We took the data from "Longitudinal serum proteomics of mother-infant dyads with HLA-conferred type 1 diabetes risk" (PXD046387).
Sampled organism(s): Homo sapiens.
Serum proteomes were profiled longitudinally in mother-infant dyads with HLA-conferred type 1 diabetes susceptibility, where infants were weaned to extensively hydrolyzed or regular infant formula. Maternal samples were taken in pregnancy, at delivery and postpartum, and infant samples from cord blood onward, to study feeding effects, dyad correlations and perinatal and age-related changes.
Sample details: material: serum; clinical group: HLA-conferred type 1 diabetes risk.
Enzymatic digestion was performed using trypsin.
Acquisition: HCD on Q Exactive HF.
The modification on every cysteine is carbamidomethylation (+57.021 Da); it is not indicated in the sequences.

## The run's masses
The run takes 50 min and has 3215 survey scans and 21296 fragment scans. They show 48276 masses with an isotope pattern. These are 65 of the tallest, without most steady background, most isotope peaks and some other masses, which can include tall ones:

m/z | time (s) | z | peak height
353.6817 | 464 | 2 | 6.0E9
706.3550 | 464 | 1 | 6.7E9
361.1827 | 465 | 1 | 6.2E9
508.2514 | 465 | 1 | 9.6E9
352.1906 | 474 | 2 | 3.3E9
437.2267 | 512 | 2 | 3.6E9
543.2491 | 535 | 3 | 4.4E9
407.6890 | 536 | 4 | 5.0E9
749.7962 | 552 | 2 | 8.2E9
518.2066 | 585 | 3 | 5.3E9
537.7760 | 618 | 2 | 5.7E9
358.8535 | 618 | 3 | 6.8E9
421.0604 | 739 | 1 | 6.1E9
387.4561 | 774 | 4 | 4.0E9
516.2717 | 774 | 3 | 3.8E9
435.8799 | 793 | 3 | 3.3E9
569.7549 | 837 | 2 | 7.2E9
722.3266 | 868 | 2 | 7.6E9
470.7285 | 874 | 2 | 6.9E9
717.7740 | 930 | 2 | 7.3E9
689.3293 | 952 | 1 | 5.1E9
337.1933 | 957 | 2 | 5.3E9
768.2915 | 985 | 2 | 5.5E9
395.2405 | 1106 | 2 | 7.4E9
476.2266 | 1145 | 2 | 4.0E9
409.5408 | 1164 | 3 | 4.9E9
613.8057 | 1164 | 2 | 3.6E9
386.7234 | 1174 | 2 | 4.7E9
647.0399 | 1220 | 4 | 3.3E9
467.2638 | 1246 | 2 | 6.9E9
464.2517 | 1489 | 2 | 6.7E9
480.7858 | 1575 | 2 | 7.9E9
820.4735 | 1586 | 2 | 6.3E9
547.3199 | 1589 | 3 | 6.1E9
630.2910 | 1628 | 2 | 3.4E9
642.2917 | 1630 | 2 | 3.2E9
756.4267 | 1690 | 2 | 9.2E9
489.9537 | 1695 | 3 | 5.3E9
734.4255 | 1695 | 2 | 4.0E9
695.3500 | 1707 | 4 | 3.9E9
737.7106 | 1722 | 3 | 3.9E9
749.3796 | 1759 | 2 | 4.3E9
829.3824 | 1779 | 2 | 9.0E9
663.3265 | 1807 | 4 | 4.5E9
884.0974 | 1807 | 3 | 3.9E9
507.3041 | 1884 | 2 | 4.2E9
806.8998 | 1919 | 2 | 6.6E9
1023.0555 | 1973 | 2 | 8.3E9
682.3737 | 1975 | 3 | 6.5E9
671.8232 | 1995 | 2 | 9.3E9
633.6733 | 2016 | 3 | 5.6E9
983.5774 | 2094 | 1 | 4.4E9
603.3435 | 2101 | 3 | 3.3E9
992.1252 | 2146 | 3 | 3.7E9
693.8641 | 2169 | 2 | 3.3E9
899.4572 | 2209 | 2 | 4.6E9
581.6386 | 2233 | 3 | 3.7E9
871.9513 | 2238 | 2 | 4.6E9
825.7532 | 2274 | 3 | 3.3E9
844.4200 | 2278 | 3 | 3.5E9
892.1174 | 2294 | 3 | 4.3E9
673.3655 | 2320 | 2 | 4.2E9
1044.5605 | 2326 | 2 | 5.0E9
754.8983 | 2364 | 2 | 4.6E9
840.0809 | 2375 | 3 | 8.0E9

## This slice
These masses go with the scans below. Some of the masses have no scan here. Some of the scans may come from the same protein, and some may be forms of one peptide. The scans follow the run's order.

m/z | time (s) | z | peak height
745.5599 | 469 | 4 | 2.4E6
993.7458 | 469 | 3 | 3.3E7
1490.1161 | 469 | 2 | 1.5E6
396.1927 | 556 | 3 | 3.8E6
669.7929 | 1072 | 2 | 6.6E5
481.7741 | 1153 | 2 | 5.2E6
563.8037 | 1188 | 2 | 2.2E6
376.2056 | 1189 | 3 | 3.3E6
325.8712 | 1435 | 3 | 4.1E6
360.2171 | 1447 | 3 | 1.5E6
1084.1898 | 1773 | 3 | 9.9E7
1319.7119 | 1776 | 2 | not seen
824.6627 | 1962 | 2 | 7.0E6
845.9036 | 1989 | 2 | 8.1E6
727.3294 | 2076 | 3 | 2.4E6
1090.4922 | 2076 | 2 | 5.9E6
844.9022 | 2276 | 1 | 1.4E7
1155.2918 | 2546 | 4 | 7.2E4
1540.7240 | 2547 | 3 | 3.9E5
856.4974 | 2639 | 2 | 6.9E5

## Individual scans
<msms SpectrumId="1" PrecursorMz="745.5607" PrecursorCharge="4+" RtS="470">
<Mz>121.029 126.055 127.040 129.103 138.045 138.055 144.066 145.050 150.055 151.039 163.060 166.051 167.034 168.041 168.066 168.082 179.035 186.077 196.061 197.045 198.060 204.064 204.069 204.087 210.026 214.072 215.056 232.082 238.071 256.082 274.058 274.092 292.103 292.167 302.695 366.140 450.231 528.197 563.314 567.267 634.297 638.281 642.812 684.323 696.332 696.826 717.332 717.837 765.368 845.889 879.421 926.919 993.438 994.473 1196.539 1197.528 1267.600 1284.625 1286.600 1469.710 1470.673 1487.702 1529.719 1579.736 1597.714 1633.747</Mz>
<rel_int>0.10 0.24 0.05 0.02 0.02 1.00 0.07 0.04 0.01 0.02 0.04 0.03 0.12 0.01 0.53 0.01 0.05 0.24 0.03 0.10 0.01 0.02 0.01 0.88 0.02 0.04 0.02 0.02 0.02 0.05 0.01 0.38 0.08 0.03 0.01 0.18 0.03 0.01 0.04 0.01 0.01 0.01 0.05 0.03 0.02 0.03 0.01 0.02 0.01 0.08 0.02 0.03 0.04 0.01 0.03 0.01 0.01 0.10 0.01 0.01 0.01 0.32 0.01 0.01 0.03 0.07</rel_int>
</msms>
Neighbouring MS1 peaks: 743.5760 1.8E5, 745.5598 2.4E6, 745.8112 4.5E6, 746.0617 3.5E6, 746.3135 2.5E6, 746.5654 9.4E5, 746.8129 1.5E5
Peak labels: 450.231: y4, 563.314: y5 +I, 765.368: y7 +SD, 879.421: y8 +N, 292.167: b2 +YK, 138.055: HexNAc fragment oxonium, 144.066: HexNAc fragment oxonium, 168.066: HexNAc-2H2O oxonium, 186.077: HexNAc-H2O oxonium, 204.087: HexNAc oxonium, 274.092: NeuAc-H2O oxonium, 292.103: NeuAc oxonium, 366.140: HexHexNAc oxonium, 528.197: Hex2HexNAc oxonium, 642.812: Y0 2+, 845.889: Y2 2+, 926.919: Y3 2+, 1284.625: Y0, 1487.702: Y1, 1633.747: Y1+Fuc
Sequence: YKN(HexNAc3Hex4Fuc1NeuAc1)NSDISSTR (confidence 90%)

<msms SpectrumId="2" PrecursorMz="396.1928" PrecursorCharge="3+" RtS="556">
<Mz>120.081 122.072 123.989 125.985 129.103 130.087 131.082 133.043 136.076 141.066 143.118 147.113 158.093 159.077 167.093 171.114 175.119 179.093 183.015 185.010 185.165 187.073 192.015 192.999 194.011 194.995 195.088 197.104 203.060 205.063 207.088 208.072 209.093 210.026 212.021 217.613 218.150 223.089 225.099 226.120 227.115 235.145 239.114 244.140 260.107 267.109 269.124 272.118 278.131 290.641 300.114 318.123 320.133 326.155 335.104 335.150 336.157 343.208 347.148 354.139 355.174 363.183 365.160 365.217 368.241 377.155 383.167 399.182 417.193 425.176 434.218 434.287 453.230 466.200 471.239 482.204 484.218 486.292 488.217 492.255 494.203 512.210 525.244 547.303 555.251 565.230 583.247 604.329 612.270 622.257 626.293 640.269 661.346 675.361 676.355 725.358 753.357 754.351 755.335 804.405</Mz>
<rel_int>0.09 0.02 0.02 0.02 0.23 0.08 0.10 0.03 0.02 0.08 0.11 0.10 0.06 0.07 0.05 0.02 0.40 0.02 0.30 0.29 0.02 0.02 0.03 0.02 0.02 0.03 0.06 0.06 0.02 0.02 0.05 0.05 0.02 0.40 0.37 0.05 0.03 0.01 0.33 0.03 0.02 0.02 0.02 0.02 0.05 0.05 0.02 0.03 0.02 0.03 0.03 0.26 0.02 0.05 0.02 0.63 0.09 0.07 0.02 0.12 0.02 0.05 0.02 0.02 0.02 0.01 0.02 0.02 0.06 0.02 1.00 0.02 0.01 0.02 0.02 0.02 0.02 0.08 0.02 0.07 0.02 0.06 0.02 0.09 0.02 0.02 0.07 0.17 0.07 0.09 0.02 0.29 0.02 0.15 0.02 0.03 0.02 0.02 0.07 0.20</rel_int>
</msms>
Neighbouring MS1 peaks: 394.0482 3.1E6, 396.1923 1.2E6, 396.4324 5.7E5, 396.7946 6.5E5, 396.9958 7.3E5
Peak labels: 175.119: y1 +R, 335.150: y2 +C, 434.218: y3 +V, 217.613: y3 2+, 547.303: y4 +I, 604.329: y5 +G, 675.361: y6 +A, 804.405: y7 +E, 471.239: y8 2+ +H, 159.077: b2 +GT, 383.167: b4 +SH, 512.210: b5 +E, 583.247: b6 +A, 640.269: b7 +G, 753.357: b8 +I, 158.093: y1-NH3, 318.123: y2-NH3, 417.193: y3-NH3, 141.066: b2-H2O, 365.160: b4-H2O, 494.203: b5-H2O, 622.257: b7-H2O, 131.082: a2, 355.174: a4, 484.218: a5, 555.251: a6, 612.270: a7, 725.358: a8, 143.118: internal GI-CO, 171.114: internal GI, 197.104: internal SH-CO, 207.088: internal SH-H2O, 225.099: internal SH, 239.114: internal HE-CO, 260.107: internal VC, 267.109: internal HE, 354.139: internal SHE, 425.176: internal SHEA, 133.043: imm C(cam)
Sequence: GTSHEAGIVCR (confidence 99%)

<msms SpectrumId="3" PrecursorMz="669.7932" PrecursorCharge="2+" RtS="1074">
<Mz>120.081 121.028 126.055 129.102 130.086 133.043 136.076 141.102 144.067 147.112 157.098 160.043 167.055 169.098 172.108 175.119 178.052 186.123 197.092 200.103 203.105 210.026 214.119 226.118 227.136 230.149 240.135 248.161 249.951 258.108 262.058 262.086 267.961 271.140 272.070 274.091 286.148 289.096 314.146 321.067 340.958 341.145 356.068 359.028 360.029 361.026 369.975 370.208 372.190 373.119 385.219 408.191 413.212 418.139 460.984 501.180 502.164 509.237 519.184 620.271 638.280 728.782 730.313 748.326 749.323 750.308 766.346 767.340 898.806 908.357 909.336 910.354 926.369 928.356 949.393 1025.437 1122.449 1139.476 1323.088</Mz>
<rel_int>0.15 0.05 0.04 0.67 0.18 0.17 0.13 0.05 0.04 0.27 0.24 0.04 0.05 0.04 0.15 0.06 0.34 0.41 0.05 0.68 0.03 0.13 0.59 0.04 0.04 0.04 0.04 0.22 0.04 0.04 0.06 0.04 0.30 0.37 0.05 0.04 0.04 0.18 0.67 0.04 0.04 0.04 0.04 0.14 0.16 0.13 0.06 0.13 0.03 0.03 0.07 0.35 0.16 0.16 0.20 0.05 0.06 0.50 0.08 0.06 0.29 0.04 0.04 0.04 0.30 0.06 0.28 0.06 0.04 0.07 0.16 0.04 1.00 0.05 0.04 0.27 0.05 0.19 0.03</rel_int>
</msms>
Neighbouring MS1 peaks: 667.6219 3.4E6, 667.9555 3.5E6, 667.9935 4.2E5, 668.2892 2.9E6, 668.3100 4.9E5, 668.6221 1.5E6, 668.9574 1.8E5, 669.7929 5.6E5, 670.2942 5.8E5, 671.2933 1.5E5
Peak labels: 147.112: y1 +K, 248.161: y2 +T, 408.191: y3 +C, 509.237: y4 +T, 638.280: y5 +E, 766.346: y6 +Q, 926.369: y7 +C, 1025.437: y8 +V, 1139.476: y9 +N, 200.103: b2 +(carb)-GV, 314.146: b3 +N, 413.212: b4 +V, 129.102: y1-H2O, 130.086: y1-NH3, 230.149: y2-H2O, 620.271: y5-H2O, 748.326: y6-H2O, 749.323: y6-NH3, 908.357: y7-H2O, 909.336: y7-NH3, 1122.449: y9-NH3, 172.108: a2, 286.148: a3, 385.219: a4, 186.123: internal VN-CO, 214.119: internal VN, 258.108: internal QE, 262.086: internal TC, 289.096: internal CQ, 418.139: internal CQE, 519.184: internal CQET, 133.043: imm C(cam)
Sequence: (carb)-GVNVCQETCTK (confidence 90%)

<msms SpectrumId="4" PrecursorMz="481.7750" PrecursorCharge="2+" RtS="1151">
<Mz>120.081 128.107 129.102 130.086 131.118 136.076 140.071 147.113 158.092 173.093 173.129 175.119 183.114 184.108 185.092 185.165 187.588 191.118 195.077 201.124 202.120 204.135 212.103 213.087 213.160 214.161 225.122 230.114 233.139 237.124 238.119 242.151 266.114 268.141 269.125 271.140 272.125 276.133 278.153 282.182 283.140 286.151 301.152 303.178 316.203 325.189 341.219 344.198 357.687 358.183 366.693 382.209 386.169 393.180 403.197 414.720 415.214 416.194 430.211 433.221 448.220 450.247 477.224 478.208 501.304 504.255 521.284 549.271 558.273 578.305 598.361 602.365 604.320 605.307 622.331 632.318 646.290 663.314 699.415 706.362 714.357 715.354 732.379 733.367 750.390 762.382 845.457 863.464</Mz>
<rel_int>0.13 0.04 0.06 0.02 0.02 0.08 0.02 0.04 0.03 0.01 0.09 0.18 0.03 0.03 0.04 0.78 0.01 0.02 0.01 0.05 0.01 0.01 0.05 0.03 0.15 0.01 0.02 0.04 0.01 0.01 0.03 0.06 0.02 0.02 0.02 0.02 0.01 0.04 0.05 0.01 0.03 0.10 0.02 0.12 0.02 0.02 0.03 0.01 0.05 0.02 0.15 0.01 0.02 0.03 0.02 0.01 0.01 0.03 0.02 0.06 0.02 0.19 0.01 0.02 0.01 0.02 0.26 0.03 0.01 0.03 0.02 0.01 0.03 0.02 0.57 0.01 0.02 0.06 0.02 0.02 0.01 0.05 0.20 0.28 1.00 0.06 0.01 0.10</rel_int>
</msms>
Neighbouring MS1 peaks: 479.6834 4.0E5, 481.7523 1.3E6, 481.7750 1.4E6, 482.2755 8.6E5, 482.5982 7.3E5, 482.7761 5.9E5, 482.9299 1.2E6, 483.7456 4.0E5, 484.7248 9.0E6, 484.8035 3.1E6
Peak labels: 175.119: y1 +R, 303.178: y2 +Q, 450.247: y3 +F, 521.284: y4 +A, 622.331: y5 +T, 750.390: y6 +Q, 213.160: b2 +VI, 341.219: b3 +Q, 158.092: y1-NH3, 286.151: y2-NH3, 433.221: y3-NH3, 504.255: y4-NH3, 604.320: y5-H2O, 605.307: y5-NH3, 732.379: y6-H2O, 733.367: y6-NH3, 366.693: y6-H2O 2+, 845.457: y7-H2O, 185.165: a2, 173.093: internal TA, 202.120: internal QT-CO, 212.103: internal QT-H2O, 230.114: internal QT, 242.151: internal IQ, 276.133: internal FQ, 283.140: internal QTA-H2O, 301.152: internal QTA, 448.220: internal QTAF, 120.081: imm F
Sequence: VIQTAFQR (confidence 99%)

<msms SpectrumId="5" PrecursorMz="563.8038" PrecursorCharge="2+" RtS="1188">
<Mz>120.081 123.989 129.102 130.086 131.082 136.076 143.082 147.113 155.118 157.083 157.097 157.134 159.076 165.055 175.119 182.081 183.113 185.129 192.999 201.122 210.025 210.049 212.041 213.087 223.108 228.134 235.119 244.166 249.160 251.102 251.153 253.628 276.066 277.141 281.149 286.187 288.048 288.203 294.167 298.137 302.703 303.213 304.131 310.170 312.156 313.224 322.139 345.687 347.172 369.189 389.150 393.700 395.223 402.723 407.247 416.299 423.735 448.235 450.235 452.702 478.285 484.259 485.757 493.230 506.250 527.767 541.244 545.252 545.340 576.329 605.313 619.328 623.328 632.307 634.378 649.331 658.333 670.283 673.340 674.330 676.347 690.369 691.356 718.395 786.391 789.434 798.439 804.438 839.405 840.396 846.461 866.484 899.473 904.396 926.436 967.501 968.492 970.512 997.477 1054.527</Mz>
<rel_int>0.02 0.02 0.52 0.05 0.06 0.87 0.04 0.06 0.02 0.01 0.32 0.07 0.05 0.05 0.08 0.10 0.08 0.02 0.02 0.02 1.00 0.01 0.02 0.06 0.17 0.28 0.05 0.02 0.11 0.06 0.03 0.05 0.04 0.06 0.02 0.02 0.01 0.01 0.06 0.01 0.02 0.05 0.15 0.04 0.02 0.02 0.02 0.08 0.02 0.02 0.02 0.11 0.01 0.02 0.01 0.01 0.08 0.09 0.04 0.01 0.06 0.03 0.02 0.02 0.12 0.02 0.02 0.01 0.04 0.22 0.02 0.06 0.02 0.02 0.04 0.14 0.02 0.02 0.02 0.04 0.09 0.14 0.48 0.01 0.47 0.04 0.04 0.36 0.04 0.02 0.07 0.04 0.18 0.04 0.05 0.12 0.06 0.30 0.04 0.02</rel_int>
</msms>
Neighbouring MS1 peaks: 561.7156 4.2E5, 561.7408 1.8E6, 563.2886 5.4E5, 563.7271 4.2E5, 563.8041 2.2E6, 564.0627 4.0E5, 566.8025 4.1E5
Peak labels: 182.081: y1 +Y, 281.149: y2 +V, 493.230: y4 +PD, 649.331: y5 +R, 786.391: y6 +H, 393.700: y6 2+, 899.473: y7 +L, 450.235: y7 2+, 970.512: y8 +A, 485.757: y8 2+, 157.097: b2 +GV, 228.134: b3 +A, 634.378: b6 +LHR, 846.461: b8 +PD, 423.735: b8 2+, 632.307: y5-NH3, 129.102: a2, 157.134: internal AL-CO, 185.129: internal AL, 213.087: internal PD, 251.153: internal LH, 294.167: internal HR, 312.156: internal PDV, 369.189: internal RPD, 478.285: internal ALHR, 506.250: internal HRPD, 136.076: imm Y
Sequence: GVALHRPDVY (confidence 99%)

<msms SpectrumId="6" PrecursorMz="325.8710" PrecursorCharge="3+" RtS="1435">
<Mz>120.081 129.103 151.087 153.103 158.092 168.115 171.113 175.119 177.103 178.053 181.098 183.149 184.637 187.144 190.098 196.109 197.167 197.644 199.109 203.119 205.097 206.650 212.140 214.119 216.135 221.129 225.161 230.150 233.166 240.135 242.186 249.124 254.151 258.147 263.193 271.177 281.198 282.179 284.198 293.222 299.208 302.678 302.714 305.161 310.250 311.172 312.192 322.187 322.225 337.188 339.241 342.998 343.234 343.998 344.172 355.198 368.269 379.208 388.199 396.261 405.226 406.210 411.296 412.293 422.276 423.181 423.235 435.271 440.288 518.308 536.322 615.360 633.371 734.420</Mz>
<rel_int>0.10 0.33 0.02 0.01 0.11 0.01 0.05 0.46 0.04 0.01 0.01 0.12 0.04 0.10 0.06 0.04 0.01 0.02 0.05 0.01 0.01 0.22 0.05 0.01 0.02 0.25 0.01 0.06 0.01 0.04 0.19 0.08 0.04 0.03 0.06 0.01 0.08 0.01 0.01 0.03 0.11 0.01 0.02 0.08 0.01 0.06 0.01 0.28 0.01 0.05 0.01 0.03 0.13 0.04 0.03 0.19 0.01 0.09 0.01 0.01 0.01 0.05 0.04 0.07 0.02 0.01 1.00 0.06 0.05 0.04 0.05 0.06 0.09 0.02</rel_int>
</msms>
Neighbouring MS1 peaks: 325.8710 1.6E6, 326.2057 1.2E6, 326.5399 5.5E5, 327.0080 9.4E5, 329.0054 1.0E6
Peak labels: 175.119: y1 +R, 322.187: y2 +F, 423.235: y3 +T, 536.322: y4 +I, 633.371: y5 +P, 734.420: y6 +T, 242.186: b2 +LK, 343.234: b3 +T, 440.288: b4 +P, 158.092: y1-NH3, 305.161: y2-NH3, 405.226: y3-H2O, 406.210: y3-NH3, 518.308: y4-H2O, 615.360: y5-H2O, 225.161: b2-NH3, 422.276: b4-H2O, 412.293: a4, 171.113: internal TP-CO, 181.098: internal TP-H2O, 199.109: internal TP, 212.140: internal KT-H2O, 221.129: internal TF-CO, 230.150: internal KT, 249.124: internal TF, 312.192: internal TPI, 120.081: imm F
Sequence: LKTPITFR (confidence 99%)

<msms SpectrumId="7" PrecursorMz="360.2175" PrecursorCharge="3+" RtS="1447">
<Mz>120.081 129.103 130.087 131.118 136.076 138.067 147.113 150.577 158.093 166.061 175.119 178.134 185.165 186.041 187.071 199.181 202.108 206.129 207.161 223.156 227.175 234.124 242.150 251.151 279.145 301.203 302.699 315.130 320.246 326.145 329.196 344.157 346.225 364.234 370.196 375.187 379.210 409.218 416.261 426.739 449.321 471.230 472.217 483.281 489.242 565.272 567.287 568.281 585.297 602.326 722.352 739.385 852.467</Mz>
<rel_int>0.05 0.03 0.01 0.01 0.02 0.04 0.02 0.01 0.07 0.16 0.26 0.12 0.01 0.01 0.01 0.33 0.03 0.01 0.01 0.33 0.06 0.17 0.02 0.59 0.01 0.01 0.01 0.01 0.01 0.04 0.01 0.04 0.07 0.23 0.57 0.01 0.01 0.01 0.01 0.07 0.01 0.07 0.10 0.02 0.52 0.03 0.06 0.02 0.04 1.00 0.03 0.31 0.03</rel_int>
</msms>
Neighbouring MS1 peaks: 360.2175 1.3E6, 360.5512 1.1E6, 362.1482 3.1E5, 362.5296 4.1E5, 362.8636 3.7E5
Peak labels: 175.119: y1 +R, 489.242: y4 +QGE, 602.326: y5 +L, 739.385: y6 +H, 370.196: y6 2+, 852.467: y7 +L, 426.739: y7 2+, 483.281: y8 2+ +L, 227.175: b2 +LL, 158.093: y1-NH3, 344.157: y3-NH3, 471.230: y4-H2O, 472.217: y4-NH3, 585.297: y5-NH3, 722.352: y6-NH3, 199.181: a2, 187.071: internal GE, 223.156: internal LH-CO, 242.150: internal LQ, 251.151: internal LH, 315.130: internal QGE, 364.234: internal LLH, 379.210: internal HLQ
Sequence: LLLHLQGER (confidence 99%)

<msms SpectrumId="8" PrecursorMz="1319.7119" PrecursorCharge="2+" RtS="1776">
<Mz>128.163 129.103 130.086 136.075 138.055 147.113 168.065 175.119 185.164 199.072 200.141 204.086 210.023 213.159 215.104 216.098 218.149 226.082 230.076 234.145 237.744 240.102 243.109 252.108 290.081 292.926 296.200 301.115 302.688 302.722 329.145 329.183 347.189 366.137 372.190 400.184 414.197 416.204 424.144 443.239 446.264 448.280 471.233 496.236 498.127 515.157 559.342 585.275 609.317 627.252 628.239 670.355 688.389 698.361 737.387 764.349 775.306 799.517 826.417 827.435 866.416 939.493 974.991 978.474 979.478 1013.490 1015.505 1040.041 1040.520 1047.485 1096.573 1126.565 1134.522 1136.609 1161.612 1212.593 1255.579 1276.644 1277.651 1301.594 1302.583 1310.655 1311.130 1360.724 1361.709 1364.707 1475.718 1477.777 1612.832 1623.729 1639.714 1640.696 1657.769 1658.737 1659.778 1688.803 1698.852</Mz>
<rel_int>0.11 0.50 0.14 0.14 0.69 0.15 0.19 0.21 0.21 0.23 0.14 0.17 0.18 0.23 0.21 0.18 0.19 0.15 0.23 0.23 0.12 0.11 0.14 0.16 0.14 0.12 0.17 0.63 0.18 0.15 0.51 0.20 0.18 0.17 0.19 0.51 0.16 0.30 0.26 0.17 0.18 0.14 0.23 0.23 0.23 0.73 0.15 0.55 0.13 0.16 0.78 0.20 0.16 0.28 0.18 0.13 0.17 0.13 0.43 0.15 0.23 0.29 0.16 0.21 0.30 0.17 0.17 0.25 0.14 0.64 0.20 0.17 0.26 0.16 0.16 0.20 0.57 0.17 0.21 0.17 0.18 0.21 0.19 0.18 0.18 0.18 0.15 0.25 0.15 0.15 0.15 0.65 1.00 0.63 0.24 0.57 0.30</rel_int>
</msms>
Peak labels: 147.113: y1 +K, 218.149: y2 +A, 347.189: y3 +E, 446.264: y4 +V, 559.342: y5 +L, 688.389: y6 +E, 1360.724: y13, 471.233: b4, 585.275: b5 +N, 698.361: b6 +I, 826.417: b7 +Q, 939.493: b8 +I, 129.103: y1-H2O, 130.086: y1-NH3, 200.141: y2-H2O, 329.183: y3-H2O, 1136.609: b21-H2O 2+, 443.239: a4, 136.075: imm Y
Sequence: YGLHNIQISHLSIASSQVELVEAK with an M+2 precursor (confidence 85%) / YGLHNIQISHLSIASSQ(deam)VELVEAK with an M+1 precursor (confidence 5%)
Deamidation and a 13C precursor both add about 1 Da.

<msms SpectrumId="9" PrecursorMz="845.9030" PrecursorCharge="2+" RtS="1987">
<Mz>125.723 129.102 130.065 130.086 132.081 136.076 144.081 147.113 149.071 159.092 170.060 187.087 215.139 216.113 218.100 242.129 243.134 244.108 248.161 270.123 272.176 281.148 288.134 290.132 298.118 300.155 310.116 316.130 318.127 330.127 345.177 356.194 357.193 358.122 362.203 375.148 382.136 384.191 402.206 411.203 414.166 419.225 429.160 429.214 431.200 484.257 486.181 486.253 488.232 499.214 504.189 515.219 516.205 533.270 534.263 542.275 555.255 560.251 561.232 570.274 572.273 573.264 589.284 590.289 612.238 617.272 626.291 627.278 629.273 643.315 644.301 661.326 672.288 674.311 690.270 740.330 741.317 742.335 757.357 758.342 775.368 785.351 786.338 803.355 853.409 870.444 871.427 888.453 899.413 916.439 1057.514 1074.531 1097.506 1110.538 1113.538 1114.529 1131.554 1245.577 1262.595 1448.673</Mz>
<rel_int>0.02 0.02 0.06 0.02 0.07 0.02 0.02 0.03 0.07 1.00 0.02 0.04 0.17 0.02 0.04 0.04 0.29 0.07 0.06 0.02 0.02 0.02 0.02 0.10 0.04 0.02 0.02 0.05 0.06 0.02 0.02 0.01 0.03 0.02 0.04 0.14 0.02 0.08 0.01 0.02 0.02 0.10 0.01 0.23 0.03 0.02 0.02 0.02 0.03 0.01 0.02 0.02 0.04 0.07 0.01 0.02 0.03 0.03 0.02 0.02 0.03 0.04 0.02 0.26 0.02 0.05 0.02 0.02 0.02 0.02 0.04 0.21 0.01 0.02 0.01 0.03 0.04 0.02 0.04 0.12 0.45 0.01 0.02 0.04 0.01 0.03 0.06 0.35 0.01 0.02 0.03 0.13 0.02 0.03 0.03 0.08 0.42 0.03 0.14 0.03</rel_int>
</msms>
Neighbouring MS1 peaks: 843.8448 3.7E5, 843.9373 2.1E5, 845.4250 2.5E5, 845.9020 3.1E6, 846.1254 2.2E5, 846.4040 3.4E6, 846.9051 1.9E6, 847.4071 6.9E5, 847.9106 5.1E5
Peak labels: 147.113: y1 +K, 248.161: y2 +T, 362.203: y3 +N, 419.225: y4 +G, 533.270: y5 +N, 590.289: y6 +G, 661.326: y7 +A, 775.368: y8 +N, 888.453: y9 +I, 1074.531: y10 +W, 1131.554: y11 +G, 1262.595: y12 +M, 1448.673: y13 +W, 243.134: b2 +LE, 429.214: b3 +W, 560.251: b4 +M, 617.272: b5 +G, 803.355: b6 +W, 916.439: b7 +I, 129.102: y1-H2O, 130.086: y1-NH3, 345.177: y3-NH3, 572.273: y6-H2O, 573.264: y6-NH3, 643.315: y7-H2O, 644.301: y7-NH3, 757.357: y8-H2O, 758.342: y8-NH3, 870.444: y9-H2O, 871.427: y9-NH3, 1057.514: y10-NH3, 1113.538: y11-H2O, 1114.529: y11-NH3, 1245.577: y12-NH3, 411.203: b3-H2O, 785.351: b6-H2O, 215.139: a2, 589.284: a5, 216.113: internal GW-CO, 244.108: internal GW, 288.134: internal EW-CO, 290.132: internal WM-CO, 298.118: internal EW-H2O, 316.130: internal EW, 318.127: internal WM, 356.194: internal INAG, 357.193: internal GWI, 375.148: internal WMG, 488.232: internal MGWI, 504.189: internal EWMG, 561.232: internal WMGW, 159.092: imm W
Sequence: LEWMGWINAGNGNTK (confidence 99%)

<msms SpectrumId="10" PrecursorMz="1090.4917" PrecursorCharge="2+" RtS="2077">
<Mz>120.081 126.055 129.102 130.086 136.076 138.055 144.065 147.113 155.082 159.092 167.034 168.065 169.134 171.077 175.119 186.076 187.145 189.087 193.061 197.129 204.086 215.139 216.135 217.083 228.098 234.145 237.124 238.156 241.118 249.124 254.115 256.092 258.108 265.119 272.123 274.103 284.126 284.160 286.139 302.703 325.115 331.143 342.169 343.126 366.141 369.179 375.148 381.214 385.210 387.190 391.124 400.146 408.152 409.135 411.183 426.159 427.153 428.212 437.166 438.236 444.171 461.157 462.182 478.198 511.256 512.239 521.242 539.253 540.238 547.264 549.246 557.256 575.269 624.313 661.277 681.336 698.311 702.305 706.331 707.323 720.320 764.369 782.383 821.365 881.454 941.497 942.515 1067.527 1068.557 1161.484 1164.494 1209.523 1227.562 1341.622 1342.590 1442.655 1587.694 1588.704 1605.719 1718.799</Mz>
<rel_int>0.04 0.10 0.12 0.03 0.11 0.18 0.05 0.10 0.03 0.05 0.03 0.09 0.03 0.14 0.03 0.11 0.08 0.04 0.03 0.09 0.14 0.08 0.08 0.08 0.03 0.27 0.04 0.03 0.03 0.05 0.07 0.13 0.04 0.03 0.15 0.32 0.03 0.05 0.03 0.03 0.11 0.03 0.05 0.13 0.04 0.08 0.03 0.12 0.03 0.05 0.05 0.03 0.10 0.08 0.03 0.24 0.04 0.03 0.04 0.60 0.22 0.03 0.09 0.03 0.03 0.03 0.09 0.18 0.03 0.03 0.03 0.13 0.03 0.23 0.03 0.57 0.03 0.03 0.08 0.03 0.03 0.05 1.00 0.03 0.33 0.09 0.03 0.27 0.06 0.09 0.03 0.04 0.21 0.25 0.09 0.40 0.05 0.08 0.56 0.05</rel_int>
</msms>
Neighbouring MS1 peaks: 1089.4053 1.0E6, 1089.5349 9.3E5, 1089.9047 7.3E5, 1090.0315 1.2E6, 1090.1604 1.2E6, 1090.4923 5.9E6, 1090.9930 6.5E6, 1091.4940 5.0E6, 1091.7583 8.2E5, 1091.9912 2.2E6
Peak labels: 147.113: y1 +K, 234.145: y2 +S, 381.214: y3 +F, 438.236: y4 +G, 624.313: y5 +W, 681.336: y6 +G, 782.383: y7 +T, 881.454: y8 +V, 1067.527: y9 +W, 1227.562: y10 +C, 1442.655: y12 +TN, 1605.719: y13 +Y, 1718.799: y14 +I, 274.103: b3 +GDT, 462.182: b5 +ST, 575.269: b6 +I, 129.102: y1-H2O, 130.086: y1-NH3, 216.135: y2-H2O, 764.369: y7-H2O, 1587.694: y13-H2O, 1588.704: y13-NH3, 256.092: b3-H2O, 343.126: b4-H2O, 444.171: b5-H2O, 557.256: b6-H2O, 720.320: b7-H2O, 821.365: b8-H2O, 171.077: internal TS-H2O, 187.145: internal TI-CO, 189.087: internal TS, 197.129: internal TI-H2O, 215.139: internal TI, 217.083: internal DT, 237.124: internal YT-CO, 265.119: internal YT, 461.157: internal NCW, 120.081: imm F, 136.076: imm Y, 159.092: imm W
Sequence: GDTSTIYTNCWVTGWGFSK (confidence 99%)

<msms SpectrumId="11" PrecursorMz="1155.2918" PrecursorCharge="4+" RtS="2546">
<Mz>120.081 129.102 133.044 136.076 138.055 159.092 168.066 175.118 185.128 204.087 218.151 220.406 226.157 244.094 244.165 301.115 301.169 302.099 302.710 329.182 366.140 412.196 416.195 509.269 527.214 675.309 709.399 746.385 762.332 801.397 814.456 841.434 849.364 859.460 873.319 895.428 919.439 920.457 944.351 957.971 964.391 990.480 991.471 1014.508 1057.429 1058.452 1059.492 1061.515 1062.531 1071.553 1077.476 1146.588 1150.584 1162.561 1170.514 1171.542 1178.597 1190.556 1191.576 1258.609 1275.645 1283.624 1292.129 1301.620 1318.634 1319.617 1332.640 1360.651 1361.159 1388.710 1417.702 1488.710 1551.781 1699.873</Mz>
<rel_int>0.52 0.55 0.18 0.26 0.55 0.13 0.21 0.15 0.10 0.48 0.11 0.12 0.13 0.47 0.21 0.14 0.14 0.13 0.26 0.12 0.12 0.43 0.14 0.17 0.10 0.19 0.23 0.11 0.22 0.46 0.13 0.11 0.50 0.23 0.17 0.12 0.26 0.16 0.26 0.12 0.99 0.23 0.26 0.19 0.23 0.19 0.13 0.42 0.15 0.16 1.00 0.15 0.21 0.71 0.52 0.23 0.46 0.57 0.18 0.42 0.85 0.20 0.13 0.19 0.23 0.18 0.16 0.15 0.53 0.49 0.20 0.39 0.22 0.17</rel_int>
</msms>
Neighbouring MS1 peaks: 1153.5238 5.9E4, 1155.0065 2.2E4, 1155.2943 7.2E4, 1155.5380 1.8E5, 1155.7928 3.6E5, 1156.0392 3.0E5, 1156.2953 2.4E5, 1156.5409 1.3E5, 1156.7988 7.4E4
Peak labels: 218.151: y2 +AK, 509.269: y4 +YQ, 919.439: y7 +HCL, 990.480: y8 +A, 1061.515: y9 +A, 1162.561: y10 +T, 1275.645: y11 +L, 1388.710: y12 +I, 1551.781: y13 +Y, 957.971: y16 2+ +SEF, 1014.508: y17 2+ +L, 1178.597: y21 2+, 1258.609: y22 2+ +C, 1360.651: y24 2+ +GF, 302.099: b3 +DGE, 873.319: b7, 944.351: b8 +A, 1057.429: b9 +L, 1170.514: b10 +L, 1283.624: b11 +I, 129.102: y1-H2O, 329.182: y3-NH3, 841.434: y14-NH3 2+, 1062.531: y18-NH3 2+, 301.115: internal NEG, 412.196: internal PWQ, 527.214: internal SEFY, 709.399: internal PWQALL, 120.081: imm F, 133.044: imm C(cam), 136.076: imm Y, 159.092: imm W
Sequence: DGECPWQALLINEENEGFCGGTILSEFYILTAAHCLYQAK (confidence 99%)
Probable co-eluting peptide: SFAAGIQALGGTNINDAMLMAVQLLDSSNQEER (3+, m/z 1155.57): 175.118: y1, 762.332: y6, 849.364: y7, 859.460: b9, 964.391: y8, 1077.476: y9, 1190.556: y10

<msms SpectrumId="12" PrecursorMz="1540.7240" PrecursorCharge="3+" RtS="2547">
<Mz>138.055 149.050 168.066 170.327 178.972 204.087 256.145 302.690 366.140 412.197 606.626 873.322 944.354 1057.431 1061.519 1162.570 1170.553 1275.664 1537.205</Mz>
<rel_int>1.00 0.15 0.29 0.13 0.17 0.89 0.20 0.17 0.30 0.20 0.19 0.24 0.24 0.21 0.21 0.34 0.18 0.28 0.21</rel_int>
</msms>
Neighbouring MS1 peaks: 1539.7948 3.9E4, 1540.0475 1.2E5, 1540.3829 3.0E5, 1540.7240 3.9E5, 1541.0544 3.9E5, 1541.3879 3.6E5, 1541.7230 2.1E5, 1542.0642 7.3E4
Peak labels: 1061.519: y9, 1162.570: y10 +T, 1275.664: y11 +L, 873.322: b7, 944.354: b8 +A, 1057.431: b9 +L, 412.197: internal PWQ
Sequence: DGECPWQALLINEENEGFCGGTILSEFYILTAAHCLYQAK with an M+2 precursor (confidence 55%) / another sequence or form (confidence 45%)

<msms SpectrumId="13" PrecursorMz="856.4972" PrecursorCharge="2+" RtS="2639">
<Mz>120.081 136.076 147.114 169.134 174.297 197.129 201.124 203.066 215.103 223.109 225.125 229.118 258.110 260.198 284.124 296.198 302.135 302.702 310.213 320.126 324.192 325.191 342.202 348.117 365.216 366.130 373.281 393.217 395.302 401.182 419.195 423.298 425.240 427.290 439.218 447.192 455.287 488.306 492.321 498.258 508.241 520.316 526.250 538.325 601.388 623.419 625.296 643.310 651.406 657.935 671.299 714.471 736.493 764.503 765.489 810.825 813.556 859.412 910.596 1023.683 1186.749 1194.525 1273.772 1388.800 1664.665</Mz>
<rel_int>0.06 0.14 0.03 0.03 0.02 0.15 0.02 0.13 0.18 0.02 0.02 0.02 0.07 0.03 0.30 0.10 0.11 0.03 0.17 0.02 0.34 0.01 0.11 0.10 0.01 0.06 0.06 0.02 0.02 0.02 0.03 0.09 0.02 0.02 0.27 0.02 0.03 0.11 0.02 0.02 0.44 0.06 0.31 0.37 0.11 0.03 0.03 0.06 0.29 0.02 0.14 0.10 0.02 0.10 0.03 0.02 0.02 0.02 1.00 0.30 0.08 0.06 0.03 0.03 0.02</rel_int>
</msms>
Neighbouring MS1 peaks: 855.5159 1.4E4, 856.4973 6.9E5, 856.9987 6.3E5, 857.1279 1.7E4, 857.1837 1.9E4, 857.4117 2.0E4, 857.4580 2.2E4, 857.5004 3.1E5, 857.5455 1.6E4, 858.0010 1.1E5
Peak labels: 147.114: y1 +K, 260.198: y2 +I, 373.281: y3 +I, 488.306: y4 +D, 601.388: y5 +L, 714.471: y6 +I, 813.556: y7 +V, 910.596: y8 +P, 1023.683: y9 +L, 1186.749: y10 +Y, 1273.772: y11 +S, 1388.800: y12 +D, 225.125: b2 +(pyro)-EI, 324.192: b3 +V, 439.218: b4 +D, 526.250: b5 +S, 508.241: b5-H2O, 671.299: b6-H2O, 197.129: a2, 296.198: a3, 498.258: a5, 201.124: internal LD-CO, 203.066: internal DS, 215.103: internal VD, 229.118: internal LD, 284.124: internal VDS-H2O, 302.135: internal VDS, 310.213: internal LPV, 342.202: internal ILD, 348.117: internal DSY-H2O, 366.130: internal DSY, 423.298: internal LPVI, 455.287: internal ILDI, 538.325: internal PVILD, 651.406: internal PVILDI, 136.076: imm Y
Sequence: (pyro)-EIVDSYLPVILDIIK (confidence 75%) / another sequence or form (confidence 25%)

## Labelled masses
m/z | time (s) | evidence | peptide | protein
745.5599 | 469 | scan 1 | YKN(HexNAc3Hex4Fuc1NeuAc1)NSDISSTR | IGHM
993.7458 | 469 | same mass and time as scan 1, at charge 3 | YKN(HexNAc3Hex4Fuc1NeuAc1)NSDISSTR | IGHM
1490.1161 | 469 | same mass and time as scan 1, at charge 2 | YKN(HexNAc3Hex4Fuc1NeuAc1)NSDISSTR | IGHM
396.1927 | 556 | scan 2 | GTSHEAGIVCR | CETP
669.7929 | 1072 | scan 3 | (carb)-GVNVCQETCTK | KLKB1
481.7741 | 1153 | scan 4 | VIQTAFQR | CETP
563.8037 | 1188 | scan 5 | GVALHRPDVY | IGHM (or a close relative)
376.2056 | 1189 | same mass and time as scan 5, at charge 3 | GVALHRPDVY | IGHM (or a close relative)
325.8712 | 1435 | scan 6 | LKTPITFR | F10
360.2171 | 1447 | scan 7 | LLLHLQGER | CETP
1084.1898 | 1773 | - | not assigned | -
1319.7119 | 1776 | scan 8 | YGLHNIQISHLSIASSQVELVEAK with an M+2 precursor | CETP
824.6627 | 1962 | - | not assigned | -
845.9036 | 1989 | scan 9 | LEWMGWINAGNGNTK | IGHV1-3
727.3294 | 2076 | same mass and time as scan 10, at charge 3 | GDTSTIYTNCWVTGWGFSK | KLKB1
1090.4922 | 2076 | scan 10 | GDTSTIYTNCWVTGWGFSK | KLKB1
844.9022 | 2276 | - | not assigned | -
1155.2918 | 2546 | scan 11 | DGECPWQALLINEENEGFCGGTILSEFYILTAAHCLYQAK | F10
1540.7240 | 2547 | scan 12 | DGECPWQALLINEENEGFCGGTILSEFYILTAAHCLYQAK with an M+2 precursor (uncertain) | F10, if the peptide is right
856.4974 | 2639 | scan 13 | (pyro)-EIVDSYLPVILDIIK (uncertain) | PSAP, if the peptide is right

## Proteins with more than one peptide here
- Scans 1 and 5: 2 peptides of Immunoglobulin heavy constant mu (IGHM, P01871). These scans cover residues 44-54 and 323-332 of its 474 residues. 1 of the peptides could also come from a close relative.
- Scans 2, 4, 7 and 8: 4 peptides of Cholesteryl ester transfer protein (CETP, P11597). These scans cover residues 21-31, 47-54, 74-97 and 167-175 of its 493 residues.
- Scans 3 and 10: 2 peptides of Plasma kallikrein (KLKB1, P03952). These scans cover residues 314-324 and 508-526 of its 638 residues.
- Scans 6 and 11: 2 peptides of Coagulation factor X (F10, P00742). These scans cover residues 243-282 and 328-335 of its 488 residues. Scan 12 may belong here too.